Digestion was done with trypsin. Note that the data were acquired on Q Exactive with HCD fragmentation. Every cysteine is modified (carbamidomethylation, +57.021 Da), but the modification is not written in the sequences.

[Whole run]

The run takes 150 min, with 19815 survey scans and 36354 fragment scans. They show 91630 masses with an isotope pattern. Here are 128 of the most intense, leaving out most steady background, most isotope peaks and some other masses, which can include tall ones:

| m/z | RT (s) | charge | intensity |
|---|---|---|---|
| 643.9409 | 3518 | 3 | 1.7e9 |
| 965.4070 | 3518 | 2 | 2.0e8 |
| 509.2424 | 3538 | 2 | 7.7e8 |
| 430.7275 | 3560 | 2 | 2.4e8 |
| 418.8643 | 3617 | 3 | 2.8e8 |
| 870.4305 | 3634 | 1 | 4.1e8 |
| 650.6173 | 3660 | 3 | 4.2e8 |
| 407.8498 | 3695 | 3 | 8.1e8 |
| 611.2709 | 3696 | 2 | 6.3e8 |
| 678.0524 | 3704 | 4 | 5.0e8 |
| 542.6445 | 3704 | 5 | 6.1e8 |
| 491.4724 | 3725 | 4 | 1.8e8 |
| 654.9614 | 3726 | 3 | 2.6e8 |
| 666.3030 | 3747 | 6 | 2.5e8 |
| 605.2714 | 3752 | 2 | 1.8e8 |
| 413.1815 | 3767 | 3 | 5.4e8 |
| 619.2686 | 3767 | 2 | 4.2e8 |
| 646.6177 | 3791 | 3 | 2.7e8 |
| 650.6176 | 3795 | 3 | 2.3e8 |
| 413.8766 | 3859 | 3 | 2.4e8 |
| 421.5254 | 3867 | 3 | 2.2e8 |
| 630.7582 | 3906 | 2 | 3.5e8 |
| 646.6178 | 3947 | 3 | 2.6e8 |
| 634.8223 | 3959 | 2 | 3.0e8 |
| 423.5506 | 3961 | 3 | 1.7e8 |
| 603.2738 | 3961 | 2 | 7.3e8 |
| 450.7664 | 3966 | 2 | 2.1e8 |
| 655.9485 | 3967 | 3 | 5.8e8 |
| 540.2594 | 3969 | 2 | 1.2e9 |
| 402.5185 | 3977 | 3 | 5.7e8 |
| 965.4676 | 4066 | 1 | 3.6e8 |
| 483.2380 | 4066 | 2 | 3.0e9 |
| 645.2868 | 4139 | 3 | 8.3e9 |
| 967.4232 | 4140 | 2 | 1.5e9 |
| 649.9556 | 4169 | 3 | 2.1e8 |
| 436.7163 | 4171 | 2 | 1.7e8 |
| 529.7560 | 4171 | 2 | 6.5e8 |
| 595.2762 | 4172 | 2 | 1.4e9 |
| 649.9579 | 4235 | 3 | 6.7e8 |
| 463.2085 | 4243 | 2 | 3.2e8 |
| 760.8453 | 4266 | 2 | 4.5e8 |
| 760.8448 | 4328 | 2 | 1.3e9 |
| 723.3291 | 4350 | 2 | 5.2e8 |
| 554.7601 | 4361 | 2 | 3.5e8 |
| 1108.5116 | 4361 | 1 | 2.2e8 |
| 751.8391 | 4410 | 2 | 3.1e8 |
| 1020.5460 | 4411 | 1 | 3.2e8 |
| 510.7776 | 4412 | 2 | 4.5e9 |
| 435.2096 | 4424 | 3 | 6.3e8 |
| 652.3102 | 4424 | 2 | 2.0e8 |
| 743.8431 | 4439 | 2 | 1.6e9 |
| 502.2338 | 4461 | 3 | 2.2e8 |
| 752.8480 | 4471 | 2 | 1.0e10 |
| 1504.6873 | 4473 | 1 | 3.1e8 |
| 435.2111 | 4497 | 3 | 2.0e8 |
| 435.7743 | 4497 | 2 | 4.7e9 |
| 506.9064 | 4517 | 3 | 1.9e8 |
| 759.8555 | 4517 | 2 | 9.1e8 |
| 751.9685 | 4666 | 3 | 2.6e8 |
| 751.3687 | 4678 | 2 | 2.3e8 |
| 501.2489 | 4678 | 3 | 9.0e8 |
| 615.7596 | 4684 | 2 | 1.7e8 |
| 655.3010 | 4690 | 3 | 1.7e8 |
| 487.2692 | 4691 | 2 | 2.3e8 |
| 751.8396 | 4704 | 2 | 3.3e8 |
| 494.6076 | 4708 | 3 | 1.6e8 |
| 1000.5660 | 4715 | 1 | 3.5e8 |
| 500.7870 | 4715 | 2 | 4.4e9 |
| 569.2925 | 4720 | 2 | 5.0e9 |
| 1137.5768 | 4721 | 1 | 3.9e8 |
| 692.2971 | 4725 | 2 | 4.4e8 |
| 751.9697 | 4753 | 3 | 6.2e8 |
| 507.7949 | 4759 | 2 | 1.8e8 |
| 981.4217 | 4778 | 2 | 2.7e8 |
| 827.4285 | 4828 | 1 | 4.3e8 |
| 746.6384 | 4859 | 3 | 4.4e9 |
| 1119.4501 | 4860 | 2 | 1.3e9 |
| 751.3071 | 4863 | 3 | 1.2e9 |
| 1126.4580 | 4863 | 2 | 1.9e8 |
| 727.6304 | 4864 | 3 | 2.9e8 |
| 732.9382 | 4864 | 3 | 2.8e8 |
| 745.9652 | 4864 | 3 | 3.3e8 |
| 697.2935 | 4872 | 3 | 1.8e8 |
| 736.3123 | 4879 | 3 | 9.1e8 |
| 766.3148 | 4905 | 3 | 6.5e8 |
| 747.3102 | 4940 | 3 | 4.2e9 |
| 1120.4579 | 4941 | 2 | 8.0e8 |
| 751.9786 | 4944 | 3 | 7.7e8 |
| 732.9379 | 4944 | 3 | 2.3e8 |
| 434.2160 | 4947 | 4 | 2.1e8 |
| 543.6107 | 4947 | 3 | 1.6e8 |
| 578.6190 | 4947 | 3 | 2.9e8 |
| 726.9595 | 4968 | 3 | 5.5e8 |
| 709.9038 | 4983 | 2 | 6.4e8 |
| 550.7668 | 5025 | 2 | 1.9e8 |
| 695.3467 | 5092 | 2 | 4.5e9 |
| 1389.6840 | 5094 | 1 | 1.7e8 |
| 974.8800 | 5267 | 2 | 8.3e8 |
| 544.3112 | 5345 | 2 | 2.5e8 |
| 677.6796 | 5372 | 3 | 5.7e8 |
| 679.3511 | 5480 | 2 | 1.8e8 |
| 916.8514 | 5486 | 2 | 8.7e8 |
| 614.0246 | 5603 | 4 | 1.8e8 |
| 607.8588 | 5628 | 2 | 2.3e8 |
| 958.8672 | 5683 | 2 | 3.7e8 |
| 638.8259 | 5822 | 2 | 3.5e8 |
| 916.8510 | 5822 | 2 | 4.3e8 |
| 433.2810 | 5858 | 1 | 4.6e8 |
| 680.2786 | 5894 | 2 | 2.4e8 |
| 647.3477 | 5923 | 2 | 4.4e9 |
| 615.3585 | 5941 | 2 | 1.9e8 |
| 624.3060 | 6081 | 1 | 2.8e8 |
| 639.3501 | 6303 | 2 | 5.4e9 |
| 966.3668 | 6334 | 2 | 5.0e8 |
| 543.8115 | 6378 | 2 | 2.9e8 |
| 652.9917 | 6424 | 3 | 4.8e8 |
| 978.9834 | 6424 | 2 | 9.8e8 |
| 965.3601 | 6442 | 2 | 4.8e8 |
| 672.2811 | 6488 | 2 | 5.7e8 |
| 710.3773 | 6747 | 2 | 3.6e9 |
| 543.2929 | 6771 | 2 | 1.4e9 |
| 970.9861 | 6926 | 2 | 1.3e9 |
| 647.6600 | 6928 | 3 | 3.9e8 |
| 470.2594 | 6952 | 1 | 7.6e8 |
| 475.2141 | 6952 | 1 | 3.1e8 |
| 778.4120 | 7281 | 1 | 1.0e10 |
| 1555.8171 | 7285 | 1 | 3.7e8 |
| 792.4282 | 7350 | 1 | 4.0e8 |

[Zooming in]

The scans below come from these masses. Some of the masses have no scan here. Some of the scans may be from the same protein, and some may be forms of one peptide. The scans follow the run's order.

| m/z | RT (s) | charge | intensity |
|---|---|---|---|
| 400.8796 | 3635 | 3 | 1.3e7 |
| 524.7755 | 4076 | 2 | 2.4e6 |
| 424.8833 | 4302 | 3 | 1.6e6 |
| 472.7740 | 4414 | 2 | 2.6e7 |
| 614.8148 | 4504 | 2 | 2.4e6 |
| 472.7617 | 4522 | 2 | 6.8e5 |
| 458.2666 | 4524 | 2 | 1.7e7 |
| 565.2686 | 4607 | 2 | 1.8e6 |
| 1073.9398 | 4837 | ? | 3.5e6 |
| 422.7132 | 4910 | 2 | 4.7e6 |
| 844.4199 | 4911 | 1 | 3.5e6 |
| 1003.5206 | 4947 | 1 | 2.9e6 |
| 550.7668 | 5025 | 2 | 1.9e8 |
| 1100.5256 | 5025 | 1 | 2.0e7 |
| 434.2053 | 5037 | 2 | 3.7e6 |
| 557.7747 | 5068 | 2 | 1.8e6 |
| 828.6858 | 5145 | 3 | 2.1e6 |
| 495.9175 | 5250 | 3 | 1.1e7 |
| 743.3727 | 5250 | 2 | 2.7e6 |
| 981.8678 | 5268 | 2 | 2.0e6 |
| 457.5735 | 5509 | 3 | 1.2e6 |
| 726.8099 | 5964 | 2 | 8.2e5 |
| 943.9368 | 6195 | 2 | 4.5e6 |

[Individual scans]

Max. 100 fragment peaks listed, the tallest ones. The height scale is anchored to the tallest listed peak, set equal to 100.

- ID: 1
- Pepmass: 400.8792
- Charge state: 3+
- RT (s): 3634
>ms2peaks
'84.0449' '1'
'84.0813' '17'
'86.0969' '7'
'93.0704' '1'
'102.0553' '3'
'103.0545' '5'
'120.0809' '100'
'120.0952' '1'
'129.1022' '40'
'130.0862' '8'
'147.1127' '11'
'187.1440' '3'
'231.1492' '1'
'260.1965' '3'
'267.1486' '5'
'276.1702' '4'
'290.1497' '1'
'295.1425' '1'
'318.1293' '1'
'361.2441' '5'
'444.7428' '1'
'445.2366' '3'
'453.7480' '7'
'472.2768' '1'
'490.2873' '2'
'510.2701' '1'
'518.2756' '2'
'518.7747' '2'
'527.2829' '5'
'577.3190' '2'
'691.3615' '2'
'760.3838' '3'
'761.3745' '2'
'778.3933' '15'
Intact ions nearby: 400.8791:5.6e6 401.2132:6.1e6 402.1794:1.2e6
Interpretation: FFKSNSETIK
Confidence: very high, 99%
Interpreted peaks: 147.1127 -> y1+, 260.1965 -> y2+, 361.2441 -> y3+, 490.2873 -> y4+, 577.3190 -> y5+, 691.3615 -> y6+, 778.3933 -> y7+, 453.7480 -> y8++, 527.2829 -> y9++, 295.1425 -> b2+, 510.2701 -> b4+, 129.1022 -> y1-H2O+, 130.0862 -> y1-NH3+, 472.2768 -> y4-H2O+, 760.3838 -> y7-H2O+, 761.3745 -> y7-NH3+, 444.7428 -> y8-H2O++, 445.2366 -> y8-NH3++, 518.2756 -> y9-H2O++, 267.1486 -> a2+, 276.1702 -> int FK, 318.1293 -> int SET, 84.0449 -> E-H2O immonium, 84.0813 -> K-NH3 immonium, 86.0969 -> L/I immonium, 102.0553 -> E immonium, 120.0809 -> F immonium, 518.7747 -> y9-H2O++ 13C

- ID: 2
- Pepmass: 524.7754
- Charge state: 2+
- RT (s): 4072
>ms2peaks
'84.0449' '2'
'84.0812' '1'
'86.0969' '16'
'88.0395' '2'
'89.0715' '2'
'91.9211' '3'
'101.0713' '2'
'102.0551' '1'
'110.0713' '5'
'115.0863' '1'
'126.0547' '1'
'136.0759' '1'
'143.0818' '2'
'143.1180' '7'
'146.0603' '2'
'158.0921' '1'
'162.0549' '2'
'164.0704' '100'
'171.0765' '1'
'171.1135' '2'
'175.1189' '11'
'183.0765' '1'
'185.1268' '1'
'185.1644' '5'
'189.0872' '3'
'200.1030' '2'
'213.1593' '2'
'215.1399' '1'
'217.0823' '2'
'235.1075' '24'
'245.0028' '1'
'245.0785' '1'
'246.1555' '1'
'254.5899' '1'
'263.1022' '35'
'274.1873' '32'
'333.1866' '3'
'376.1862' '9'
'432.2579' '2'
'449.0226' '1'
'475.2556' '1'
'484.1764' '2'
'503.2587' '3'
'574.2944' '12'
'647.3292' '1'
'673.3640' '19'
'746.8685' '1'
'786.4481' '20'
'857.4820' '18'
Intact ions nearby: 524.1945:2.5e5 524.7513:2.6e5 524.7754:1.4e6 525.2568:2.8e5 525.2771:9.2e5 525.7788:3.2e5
Interpretation: (fo)-YAIVANDVR
Confidence: high, 85%
Interpreted peaks: 175.1189 -> y1+, 274.1873 -> y2+, 503.2587 -> y4+, 574.2944 -> y5+, 673.3640 -> y6+, 786.4481 -> y7+, 857.4820 -> y8+, 263.1022 -> b2+, 376.1862 -> b3+, 475.2556 -> b4+, 158.0921 -> y1-NH3+, 164.0704 -> a1+, 235.1075 -> a2+, 143.1180 -> int VA-CO, 171.1135 -> int VA, 185.1268 -> int AI, 185.1644 -> int IV-CO, 213.1593 -> int IV, 86.0969 -> L/I immonium, 88.0395 -> D immonium, 136.0759 -> Y immonium

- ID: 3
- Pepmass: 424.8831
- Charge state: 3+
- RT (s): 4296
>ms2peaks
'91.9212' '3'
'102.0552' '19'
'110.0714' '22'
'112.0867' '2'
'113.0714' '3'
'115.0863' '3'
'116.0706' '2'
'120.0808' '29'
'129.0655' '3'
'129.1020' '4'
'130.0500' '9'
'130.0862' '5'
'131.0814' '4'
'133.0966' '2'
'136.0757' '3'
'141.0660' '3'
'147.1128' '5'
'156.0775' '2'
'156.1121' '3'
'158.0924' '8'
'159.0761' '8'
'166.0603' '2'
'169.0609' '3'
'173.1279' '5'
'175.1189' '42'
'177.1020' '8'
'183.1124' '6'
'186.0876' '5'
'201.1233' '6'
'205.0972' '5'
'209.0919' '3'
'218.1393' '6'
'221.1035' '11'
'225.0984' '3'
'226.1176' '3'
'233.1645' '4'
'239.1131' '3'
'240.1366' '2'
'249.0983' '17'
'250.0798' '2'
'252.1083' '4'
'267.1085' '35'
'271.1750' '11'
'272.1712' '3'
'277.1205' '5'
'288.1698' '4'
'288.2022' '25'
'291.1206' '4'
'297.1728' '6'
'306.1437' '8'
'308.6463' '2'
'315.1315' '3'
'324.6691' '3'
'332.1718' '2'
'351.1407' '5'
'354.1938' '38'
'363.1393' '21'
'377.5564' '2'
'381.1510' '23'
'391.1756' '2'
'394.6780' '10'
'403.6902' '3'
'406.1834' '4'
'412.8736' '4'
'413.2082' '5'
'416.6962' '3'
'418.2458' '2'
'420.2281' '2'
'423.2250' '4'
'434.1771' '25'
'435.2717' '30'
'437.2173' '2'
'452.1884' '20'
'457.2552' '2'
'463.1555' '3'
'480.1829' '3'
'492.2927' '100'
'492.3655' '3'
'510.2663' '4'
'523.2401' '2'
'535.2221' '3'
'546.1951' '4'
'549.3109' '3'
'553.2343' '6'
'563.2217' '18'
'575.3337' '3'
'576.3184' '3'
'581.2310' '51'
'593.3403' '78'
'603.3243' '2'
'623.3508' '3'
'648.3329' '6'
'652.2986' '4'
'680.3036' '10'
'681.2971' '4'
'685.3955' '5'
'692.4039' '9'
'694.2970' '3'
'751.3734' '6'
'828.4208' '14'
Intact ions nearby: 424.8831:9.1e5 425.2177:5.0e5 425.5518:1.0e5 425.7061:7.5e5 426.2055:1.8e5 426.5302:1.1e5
Interpretation: no reliable match

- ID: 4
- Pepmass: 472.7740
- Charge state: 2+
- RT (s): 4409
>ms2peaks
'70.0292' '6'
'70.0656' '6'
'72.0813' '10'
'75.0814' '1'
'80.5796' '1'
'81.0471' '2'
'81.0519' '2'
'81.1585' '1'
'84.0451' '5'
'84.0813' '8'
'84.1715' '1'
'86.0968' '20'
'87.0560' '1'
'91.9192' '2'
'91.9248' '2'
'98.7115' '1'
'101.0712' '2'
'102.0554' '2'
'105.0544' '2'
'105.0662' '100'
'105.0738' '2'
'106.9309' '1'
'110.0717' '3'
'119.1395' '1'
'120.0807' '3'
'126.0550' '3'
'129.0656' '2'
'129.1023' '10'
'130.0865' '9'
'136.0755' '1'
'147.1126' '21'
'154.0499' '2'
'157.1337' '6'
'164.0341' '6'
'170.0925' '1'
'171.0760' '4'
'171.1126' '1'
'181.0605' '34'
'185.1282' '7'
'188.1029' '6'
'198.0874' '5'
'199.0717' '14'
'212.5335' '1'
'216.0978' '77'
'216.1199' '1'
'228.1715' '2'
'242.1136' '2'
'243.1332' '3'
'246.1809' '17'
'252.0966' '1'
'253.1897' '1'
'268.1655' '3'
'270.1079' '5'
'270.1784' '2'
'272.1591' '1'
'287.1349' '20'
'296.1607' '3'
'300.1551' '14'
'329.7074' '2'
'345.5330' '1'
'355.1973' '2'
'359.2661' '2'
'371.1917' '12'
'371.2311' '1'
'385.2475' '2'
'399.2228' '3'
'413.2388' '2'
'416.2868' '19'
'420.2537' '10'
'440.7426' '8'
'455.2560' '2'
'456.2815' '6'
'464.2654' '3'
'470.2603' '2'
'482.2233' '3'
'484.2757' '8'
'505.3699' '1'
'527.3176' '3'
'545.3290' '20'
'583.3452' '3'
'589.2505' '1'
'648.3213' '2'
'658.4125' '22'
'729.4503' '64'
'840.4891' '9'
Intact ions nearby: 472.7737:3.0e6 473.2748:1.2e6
Interpretation: unidentified

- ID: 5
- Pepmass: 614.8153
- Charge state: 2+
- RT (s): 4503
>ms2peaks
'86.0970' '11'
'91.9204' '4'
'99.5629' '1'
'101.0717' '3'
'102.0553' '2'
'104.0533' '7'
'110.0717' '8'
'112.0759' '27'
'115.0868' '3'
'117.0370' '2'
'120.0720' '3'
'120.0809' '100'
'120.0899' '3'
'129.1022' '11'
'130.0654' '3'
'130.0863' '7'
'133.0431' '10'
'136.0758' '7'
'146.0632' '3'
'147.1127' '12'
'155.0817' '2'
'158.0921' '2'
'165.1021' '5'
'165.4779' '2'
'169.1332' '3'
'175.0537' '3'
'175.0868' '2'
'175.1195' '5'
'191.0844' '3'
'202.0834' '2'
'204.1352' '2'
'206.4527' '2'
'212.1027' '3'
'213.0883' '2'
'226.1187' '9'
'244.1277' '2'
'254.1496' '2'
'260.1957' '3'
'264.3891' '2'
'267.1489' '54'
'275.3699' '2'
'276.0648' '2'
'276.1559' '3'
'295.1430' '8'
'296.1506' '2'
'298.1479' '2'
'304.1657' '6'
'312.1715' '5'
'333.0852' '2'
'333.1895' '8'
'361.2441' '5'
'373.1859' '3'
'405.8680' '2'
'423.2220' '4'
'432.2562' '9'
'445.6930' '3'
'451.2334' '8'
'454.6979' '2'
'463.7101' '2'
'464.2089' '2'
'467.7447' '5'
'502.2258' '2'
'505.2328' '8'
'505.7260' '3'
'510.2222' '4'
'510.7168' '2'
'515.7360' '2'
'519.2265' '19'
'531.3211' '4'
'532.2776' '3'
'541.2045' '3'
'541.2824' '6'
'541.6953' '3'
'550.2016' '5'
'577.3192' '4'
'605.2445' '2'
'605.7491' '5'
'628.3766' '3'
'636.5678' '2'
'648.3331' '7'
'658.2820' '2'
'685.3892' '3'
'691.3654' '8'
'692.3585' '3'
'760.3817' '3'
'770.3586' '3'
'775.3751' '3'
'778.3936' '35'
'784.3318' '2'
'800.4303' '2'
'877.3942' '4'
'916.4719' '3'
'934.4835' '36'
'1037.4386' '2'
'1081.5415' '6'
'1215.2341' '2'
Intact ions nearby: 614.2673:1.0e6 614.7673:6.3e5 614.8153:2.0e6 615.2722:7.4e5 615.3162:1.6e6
Against scan 1, this peptide measures about 28.00 Da heavier. The peaks in common include that scan's b2+, y1+, y2+, y3+, y5+, y6+ and y7+. Shifted by that mass, divided by the ion's charge: that scan's y8++ to 467.7447, y9++ to 541.2824.
Interpretation: FFK(fo)SNSETIK
Confidence: high, 90%
Interpreted peaks: 147.1127 -> y1+, 260.1957 -> y2+, 361.2441 -> y3+, 577.3192 -> y5+, 691.3654 -> y6+, 778.3936 -> y7+, 934.4835 -> y8+, 467.7447 -> y8++, 1081.5415 -> y9+, 541.2824 -> y9++, 295.1430 -> b2+, 451.2334 -> b3+, 129.1022 -> y1-H2O+, 130.0863 -> y1-NH3+, 760.3817 -> y7-H2O+, 916.4719 -> y8-H2O+, 532.2776 -> y9-H2O++, 267.1489 -> a2+, 202.0834 -> int SN, 226.1187 -> int K(fo)S-H2O, 244.1277 -> int K(fo)S, 304.1657 -> int FK(fo), 86.0970 -> L/I immonium, 102.0553 -> E immonium, 120.0809 -> F immonium

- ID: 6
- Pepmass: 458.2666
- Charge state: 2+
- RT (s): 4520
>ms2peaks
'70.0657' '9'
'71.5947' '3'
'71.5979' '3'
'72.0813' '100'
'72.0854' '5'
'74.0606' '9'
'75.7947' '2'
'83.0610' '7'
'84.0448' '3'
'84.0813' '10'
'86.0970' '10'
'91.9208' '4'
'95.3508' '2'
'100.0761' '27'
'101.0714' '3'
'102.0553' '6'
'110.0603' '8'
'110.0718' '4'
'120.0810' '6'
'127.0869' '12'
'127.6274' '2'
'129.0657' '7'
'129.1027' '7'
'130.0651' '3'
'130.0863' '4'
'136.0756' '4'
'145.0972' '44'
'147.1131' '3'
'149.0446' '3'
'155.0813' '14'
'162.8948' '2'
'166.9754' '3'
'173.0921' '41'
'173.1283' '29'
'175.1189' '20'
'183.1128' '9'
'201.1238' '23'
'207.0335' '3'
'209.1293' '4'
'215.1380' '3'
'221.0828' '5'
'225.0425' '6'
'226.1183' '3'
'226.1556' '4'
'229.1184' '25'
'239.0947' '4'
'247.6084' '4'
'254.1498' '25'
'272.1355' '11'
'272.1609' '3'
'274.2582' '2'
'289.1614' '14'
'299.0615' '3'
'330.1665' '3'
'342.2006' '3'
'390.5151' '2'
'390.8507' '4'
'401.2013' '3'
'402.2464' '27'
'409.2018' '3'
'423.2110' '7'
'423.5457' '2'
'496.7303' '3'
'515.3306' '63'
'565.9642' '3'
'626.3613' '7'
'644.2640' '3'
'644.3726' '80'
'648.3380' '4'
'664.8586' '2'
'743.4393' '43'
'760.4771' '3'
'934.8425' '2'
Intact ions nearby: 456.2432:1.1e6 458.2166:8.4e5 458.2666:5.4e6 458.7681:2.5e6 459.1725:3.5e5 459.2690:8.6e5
Interpretation: DLTALLNR
Confidence: moderate, 80%
Interpreted peaks: 175.1189 -> y1+, 289.1614 -> y2+, 402.2464 -> y3+, 515.3306 -> y4+, 229.1184 -> b2+, 330.1665 -> b3+, 401.2013 -> b4+, 272.1355 -> y2-NH3+, 201.1238 -> a2+, 74.0606 -> T immonium, 86.0970 -> L/I immonium

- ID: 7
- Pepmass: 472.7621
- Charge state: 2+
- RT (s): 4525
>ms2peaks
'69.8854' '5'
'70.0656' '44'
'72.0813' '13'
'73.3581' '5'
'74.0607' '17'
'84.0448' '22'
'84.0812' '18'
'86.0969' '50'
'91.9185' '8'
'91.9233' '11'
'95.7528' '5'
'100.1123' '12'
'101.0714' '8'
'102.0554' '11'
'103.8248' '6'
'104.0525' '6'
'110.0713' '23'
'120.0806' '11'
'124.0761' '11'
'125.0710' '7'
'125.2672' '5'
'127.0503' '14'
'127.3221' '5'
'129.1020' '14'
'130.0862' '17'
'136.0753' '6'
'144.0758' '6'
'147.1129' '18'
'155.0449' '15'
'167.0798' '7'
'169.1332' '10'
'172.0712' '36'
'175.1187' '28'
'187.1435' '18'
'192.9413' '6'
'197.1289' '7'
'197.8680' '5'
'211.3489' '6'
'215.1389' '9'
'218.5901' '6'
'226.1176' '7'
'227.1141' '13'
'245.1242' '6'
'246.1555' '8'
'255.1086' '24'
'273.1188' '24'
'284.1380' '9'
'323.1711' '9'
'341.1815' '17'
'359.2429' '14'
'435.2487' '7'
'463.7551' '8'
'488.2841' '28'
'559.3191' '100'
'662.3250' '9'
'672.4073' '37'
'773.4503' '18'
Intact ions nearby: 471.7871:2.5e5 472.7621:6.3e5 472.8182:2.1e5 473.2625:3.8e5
Interpretation: GNTLAEIAR
Confidence: very high, 99%
Interpreted peaks: 175.1187 -> y1+, 246.1555 -> y2+, 359.2429 -> y3+, 488.2841 -> y4+, 559.3191 -> y5+, 672.4073 -> y6+, 773.4503 -> y7+, 172.0712 -> b2+, 273.1188 -> b3+, 435.2487 -> y8-H2O++, 155.0449 -> b2-NH3+, 255.1086 -> b3-H2O+, 144.0758 -> a2+, 245.1242 -> a3+, 463.7551 -> precursor-H2O++, 187.1435 -> int TL-CO, 197.1289 -> int TL-H2O, 215.1389 -> int TL, 74.0607 -> T immonium, 84.0448 -> E-H2O immonium, 86.0969 -> L/I immonium, 102.0554 -> E immonium

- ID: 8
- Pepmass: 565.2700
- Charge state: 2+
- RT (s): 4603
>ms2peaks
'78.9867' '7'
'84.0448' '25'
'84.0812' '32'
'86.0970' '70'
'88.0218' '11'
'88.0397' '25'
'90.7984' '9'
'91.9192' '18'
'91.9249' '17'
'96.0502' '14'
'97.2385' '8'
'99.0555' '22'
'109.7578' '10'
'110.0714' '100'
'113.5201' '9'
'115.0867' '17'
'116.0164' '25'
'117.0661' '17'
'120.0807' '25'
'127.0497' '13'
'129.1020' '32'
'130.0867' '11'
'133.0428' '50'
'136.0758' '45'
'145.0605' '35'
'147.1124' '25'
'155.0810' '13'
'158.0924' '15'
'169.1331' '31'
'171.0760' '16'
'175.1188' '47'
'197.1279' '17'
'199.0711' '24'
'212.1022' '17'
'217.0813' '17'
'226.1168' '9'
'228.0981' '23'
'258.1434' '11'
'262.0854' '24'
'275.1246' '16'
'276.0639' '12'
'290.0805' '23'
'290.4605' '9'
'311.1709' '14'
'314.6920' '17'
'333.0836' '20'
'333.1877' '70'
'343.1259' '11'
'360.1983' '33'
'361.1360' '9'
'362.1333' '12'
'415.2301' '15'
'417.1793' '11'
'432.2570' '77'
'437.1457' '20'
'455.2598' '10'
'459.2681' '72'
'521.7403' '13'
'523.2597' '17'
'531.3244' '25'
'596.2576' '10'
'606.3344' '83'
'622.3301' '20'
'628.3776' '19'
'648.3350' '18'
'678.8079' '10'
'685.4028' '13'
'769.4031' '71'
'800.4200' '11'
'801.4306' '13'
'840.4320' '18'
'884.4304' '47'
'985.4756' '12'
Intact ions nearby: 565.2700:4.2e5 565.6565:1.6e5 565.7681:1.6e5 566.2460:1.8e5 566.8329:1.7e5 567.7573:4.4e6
Interpretation: GSTDYFVNAR
Confidence: very high, 99%
Interpreted peaks: 175.1188 -> y1+, 360.1983 -> y3+, 459.2681 -> y4+, 606.3344 -> y5+, 769.4031 -> y6+, 884.4304 -> y7+, 985.4756 -> y8+, 145.0605 -> b2+, 361.1360 -> b4+, 158.0924 -> y1-NH3+, 127.0497 -> b2-H2O+, 228.0981 -> b3-H2O+, 343.1259 -> b4-H2O+, 117.0661 -> a2+, 88.0397 -> D immonium, 120.0807 -> F immonium, 136.0758 -> Y immonium

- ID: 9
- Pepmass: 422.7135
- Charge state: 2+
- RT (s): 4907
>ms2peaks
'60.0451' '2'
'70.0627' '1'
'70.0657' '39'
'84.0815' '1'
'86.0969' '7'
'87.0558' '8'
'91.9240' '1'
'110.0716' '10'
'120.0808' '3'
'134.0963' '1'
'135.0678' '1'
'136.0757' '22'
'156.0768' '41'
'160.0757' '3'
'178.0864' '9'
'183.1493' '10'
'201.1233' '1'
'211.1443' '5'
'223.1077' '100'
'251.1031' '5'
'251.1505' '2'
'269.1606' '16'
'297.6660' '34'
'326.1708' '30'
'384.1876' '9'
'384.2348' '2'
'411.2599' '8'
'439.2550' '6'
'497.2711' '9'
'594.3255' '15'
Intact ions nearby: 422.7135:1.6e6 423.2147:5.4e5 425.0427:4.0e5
Interpretation: SYPLDIH
Confidence: very high, 98%
Interpreted peaks: 156.0768 -> y1+, 269.1606 -> y2+, 384.1876 -> y3+, 497.2711 -> y4+, 594.3255 -> y5+, 297.6660 -> y5++, 251.1031 -> b2+, 251.1505 -> y2-H2O+, 60.0451 -> a1+, 223.1077 -> a2+, 183.1493 -> int PL-CO, 211.1443 -> int PL, 326.1708 -> int PLD, 439.2550 -> int PLDI, 70.0657 -> P immonium, 86.0969 -> L/I immonium, 110.0716 -> H immonium, 136.0757 -> Y immonium

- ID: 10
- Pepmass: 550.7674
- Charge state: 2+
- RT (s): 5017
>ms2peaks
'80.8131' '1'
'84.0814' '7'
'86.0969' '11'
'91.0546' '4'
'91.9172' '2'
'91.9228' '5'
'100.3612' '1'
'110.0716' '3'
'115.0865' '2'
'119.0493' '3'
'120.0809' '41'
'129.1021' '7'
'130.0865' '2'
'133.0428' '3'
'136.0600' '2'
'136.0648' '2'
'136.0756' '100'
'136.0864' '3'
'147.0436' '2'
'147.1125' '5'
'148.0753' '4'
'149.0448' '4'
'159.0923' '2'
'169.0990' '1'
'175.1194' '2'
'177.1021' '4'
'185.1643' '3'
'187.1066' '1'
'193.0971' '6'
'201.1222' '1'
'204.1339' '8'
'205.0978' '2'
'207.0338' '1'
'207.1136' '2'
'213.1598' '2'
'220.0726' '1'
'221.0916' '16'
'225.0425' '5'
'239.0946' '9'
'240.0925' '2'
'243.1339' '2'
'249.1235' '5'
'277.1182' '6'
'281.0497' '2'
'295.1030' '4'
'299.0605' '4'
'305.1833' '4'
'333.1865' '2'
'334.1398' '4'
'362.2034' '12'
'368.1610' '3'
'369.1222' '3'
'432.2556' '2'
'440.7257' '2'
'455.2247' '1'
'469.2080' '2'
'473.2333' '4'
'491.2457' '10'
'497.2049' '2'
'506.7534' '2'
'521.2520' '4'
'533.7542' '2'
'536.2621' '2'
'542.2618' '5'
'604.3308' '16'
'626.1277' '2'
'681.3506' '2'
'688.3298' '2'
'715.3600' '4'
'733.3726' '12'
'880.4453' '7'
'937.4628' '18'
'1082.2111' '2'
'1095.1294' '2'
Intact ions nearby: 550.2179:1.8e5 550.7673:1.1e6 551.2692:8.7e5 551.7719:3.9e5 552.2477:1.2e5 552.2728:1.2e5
Interpretation: YGFEIEGTGK
Confidence: very high, 99%
Interpreted peaks: 147.1125 -> y1+, 204.1339 -> y2+, 305.1833 -> y3+, 362.2034 -> y4+, 491.2457 -> y5+, 604.3308 -> y6+, 733.3726 -> y7+, 880.4453 -> y8+, 440.7257 -> y8++, 937.4628 -> y9+, 221.0916 -> b2+, 368.1610 -> b3+, 497.2049 -> b4+, 129.1021 -> y1-H2O+, 130.0865 -> y1-NH3+, 187.1066 -> y2-NH3+, 473.2333 -> y5-H2O+, 715.3600 -> y7-H2O+, 193.0971 -> a2+, 469.2080 -> a4+, 542.2618 -> precursor-NH3++, 177.1021 -> int GF-CO, 205.0978 -> int GF, 243.1339 -> int EI, 249.1235 -> int FE-CO, 277.1182 -> int FE, 334.1398 -> int GFE, 84.0814 -> K-NH3 immonium, 86.0969 -> L/I immonium, 120.0809 -> F immonium, 136.0756 -> Y immonium

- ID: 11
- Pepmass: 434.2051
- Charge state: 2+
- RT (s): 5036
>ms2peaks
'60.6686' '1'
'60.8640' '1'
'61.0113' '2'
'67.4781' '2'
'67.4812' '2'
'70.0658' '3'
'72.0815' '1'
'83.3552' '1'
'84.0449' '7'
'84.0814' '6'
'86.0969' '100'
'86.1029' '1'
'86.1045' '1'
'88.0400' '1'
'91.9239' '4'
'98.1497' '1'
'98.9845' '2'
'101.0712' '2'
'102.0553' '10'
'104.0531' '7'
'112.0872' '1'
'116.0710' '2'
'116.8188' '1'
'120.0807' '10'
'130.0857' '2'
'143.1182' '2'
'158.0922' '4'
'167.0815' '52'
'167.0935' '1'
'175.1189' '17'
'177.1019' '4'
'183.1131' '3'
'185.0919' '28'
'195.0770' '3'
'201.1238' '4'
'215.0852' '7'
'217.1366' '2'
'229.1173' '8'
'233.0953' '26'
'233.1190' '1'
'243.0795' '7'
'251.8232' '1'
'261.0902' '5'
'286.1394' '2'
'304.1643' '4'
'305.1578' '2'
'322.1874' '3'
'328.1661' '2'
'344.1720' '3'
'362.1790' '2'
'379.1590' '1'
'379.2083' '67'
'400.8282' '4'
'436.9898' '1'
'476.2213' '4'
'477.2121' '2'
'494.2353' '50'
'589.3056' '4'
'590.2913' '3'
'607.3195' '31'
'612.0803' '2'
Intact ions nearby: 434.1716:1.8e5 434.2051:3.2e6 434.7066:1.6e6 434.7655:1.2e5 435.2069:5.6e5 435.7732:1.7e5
Interpretation: EMLDGFR
Confidence: very high, 99%
Interpreted peaks: 175.1189 -> y1+, 322.1874 -> y2+, 379.2083 -> y3+, 494.2353 -> y4+, 607.3195 -> y5+, 304.1643 -> y5++, 261.0902 -> b2+, 158.0922 -> y1-NH3+, 305.1578 -> y2-NH3+, 362.1790 -> y3-NH3+, 476.2213 -> y4-H2O+, 477.2121 -> y4-NH3+, 589.3056 -> y5-H2O+, 590.2913 -> y5-NH3+, 243.0795 -> b2-H2O+, 102.0553 -> a1+, 233.0953 -> a2+, 201.1238 -> int LD-CO, 229.1173 -> int LD, 286.1394 -> int LDG, 84.0449 -> E-H2O immonium, 86.0969 -> L/I immonium, 88.0400 -> D immonium, 104.0531 -> M immonium, 112.0872 -> R-NH3 immonium, 120.0807 -> F immonium

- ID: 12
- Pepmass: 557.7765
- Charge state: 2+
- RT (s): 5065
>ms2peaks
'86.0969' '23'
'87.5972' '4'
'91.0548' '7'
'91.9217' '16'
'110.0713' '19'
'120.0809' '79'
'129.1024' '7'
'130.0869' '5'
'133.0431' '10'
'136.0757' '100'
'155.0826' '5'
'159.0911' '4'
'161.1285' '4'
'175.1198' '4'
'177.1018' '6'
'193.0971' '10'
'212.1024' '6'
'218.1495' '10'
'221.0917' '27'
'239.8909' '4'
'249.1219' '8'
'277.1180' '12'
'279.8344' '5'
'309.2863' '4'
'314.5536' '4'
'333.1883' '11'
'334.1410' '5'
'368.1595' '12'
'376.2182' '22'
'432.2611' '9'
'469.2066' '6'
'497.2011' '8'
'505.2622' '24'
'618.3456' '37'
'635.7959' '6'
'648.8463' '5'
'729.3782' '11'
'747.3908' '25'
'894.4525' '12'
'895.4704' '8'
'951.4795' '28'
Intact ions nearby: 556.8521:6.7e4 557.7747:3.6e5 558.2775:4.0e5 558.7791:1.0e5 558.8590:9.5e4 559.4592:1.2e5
Interpretation: unknown

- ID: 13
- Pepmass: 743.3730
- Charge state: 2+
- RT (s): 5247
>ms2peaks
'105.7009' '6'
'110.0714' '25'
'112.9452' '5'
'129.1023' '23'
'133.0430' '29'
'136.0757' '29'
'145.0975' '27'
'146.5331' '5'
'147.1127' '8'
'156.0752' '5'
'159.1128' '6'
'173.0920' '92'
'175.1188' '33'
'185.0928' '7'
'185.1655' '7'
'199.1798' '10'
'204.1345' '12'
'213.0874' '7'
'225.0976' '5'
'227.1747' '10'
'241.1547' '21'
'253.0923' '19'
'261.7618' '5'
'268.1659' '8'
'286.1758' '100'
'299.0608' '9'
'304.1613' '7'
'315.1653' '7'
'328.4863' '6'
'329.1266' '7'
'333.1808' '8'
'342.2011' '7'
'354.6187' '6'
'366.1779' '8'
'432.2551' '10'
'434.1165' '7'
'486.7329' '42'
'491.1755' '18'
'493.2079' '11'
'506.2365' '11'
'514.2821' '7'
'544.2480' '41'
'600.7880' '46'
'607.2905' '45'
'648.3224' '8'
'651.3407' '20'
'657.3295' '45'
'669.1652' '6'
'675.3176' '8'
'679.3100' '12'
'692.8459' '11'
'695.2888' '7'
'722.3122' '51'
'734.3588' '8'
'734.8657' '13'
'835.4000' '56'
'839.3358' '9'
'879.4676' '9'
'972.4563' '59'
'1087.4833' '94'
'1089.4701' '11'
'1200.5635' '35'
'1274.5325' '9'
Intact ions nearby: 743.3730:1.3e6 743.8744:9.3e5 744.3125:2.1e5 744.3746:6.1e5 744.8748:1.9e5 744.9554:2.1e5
Interpretation: TALVT(fo)HLDTMAER
Confidence: high, 90%
Interpreted peaks: 175.1188 -> y1+, 304.1613 -> y2+, 506.2365 -> y4+, 607.2905 -> y5+, 722.3122 -> y6+, 835.4000 -> y7+, 972.4563 -> y8+, 486.7329 -> y8++, 1200.5635 -> y10+, 600.7880 -> y10++, 657.3295 -> y11++, 692.8459 -> y12++, 173.0920 -> b2+, 286.1758 -> b3+, 514.2821 -> b5+, 651.3407 -> b6+, 879.4676 -> b8+, 648.3224 -> y11-H2O++, 268.1659 -> b3-H2O+, 145.0975 -> a2+, 734.3588 -> precursor-H2O++, 734.8657 -> precursor-NH3++, 342.2011 -> int LVT(fo), 366.1779 -> int VT(fo)H, 110.0714 -> H immonium

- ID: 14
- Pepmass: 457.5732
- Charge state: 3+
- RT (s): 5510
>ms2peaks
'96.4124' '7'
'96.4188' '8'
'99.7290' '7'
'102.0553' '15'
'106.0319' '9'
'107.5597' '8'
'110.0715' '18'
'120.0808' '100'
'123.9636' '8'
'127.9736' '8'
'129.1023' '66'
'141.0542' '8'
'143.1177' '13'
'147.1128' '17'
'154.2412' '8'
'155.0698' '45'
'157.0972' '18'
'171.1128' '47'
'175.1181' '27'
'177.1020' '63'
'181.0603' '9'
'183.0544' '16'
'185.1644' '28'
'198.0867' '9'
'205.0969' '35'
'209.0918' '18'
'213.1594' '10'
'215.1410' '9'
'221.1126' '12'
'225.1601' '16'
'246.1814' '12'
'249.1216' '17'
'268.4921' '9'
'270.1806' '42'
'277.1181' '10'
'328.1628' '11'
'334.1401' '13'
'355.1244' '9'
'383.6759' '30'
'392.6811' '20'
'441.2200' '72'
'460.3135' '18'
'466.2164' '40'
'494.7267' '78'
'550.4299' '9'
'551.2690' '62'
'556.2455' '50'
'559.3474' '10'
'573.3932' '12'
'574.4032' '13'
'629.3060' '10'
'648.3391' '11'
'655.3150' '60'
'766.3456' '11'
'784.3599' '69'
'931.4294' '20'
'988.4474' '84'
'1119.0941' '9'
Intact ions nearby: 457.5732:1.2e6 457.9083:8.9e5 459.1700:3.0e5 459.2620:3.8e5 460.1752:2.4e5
Interpretation: no peptide assigned

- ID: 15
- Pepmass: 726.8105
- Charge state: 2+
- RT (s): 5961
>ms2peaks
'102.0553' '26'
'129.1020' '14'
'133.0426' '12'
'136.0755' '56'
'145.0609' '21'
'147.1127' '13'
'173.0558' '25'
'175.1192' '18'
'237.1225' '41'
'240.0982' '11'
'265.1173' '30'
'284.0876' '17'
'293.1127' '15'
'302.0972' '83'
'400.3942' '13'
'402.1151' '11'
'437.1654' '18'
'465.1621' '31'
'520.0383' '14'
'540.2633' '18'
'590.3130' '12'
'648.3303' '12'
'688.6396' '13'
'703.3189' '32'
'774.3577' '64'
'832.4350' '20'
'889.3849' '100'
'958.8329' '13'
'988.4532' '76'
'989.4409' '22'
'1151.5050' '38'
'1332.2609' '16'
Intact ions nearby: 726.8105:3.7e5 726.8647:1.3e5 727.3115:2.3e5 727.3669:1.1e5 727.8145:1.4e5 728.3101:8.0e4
Interpretation: N(deam)GEYVDAYYMAR
Confidence: very high, 98%
Interpreted peaks: 175.1192 -> y1+, 540.2633 -> y4+, 703.3189 -> y5+, 774.3577 -> y6+, 889.3849 -> y7+, 988.4532 -> y8+, 1151.5050 -> y9+, 173.0558 -> b2+, 302.0972 -> b3+, 465.1621 -> b4+, 284.0876 -> b3-H2O+, 145.0609 -> a2+, 437.1654 -> a4+, 265.1173 -> int EY-CO, 293.1127 -> int EY, 102.0553 -> E immonium, 136.0755 -> Y immonium

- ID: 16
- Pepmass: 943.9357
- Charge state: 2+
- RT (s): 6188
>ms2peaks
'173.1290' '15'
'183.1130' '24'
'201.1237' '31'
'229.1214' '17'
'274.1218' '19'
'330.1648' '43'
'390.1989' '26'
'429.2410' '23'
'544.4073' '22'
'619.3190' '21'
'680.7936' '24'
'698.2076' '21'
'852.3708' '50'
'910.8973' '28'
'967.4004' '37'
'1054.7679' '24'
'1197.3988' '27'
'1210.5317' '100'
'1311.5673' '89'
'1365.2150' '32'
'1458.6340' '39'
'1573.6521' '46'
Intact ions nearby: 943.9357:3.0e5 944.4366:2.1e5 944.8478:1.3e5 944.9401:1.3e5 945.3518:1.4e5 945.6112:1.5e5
Interpretation: unassigned

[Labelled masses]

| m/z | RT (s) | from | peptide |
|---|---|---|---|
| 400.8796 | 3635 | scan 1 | FFKSNSETIK |
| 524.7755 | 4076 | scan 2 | (fo)-YAIVANDVR |
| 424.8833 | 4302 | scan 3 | not assigned |
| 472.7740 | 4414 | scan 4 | not assigned |
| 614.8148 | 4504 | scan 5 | FFK(fo)SNSETIK |
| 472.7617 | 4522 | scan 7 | GNTLAEIAR |
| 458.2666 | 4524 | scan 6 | DLTALLNR (uncertain) |
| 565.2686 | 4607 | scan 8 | GSTDYFVNAR |
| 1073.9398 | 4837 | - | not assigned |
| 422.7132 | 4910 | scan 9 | SYPLDIH |
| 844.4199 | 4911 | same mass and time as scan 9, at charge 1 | SYPLDIH |
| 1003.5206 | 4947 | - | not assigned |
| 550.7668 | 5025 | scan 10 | YGFEIEGTGK |
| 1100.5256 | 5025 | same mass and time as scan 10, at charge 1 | YGFEIEGTGK |
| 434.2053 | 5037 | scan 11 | EMLDGFR |
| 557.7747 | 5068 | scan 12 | not assigned |
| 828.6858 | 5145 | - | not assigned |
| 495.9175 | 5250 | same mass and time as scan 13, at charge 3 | TALVT(fo)HLDTMAER |
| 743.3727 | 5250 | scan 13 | TALVT(fo)HLDTMAER |
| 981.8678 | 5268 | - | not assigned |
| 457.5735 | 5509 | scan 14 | not assigned |
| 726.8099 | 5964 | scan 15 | N(deam)GEYVDAYYMAR |
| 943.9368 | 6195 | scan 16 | not assigned |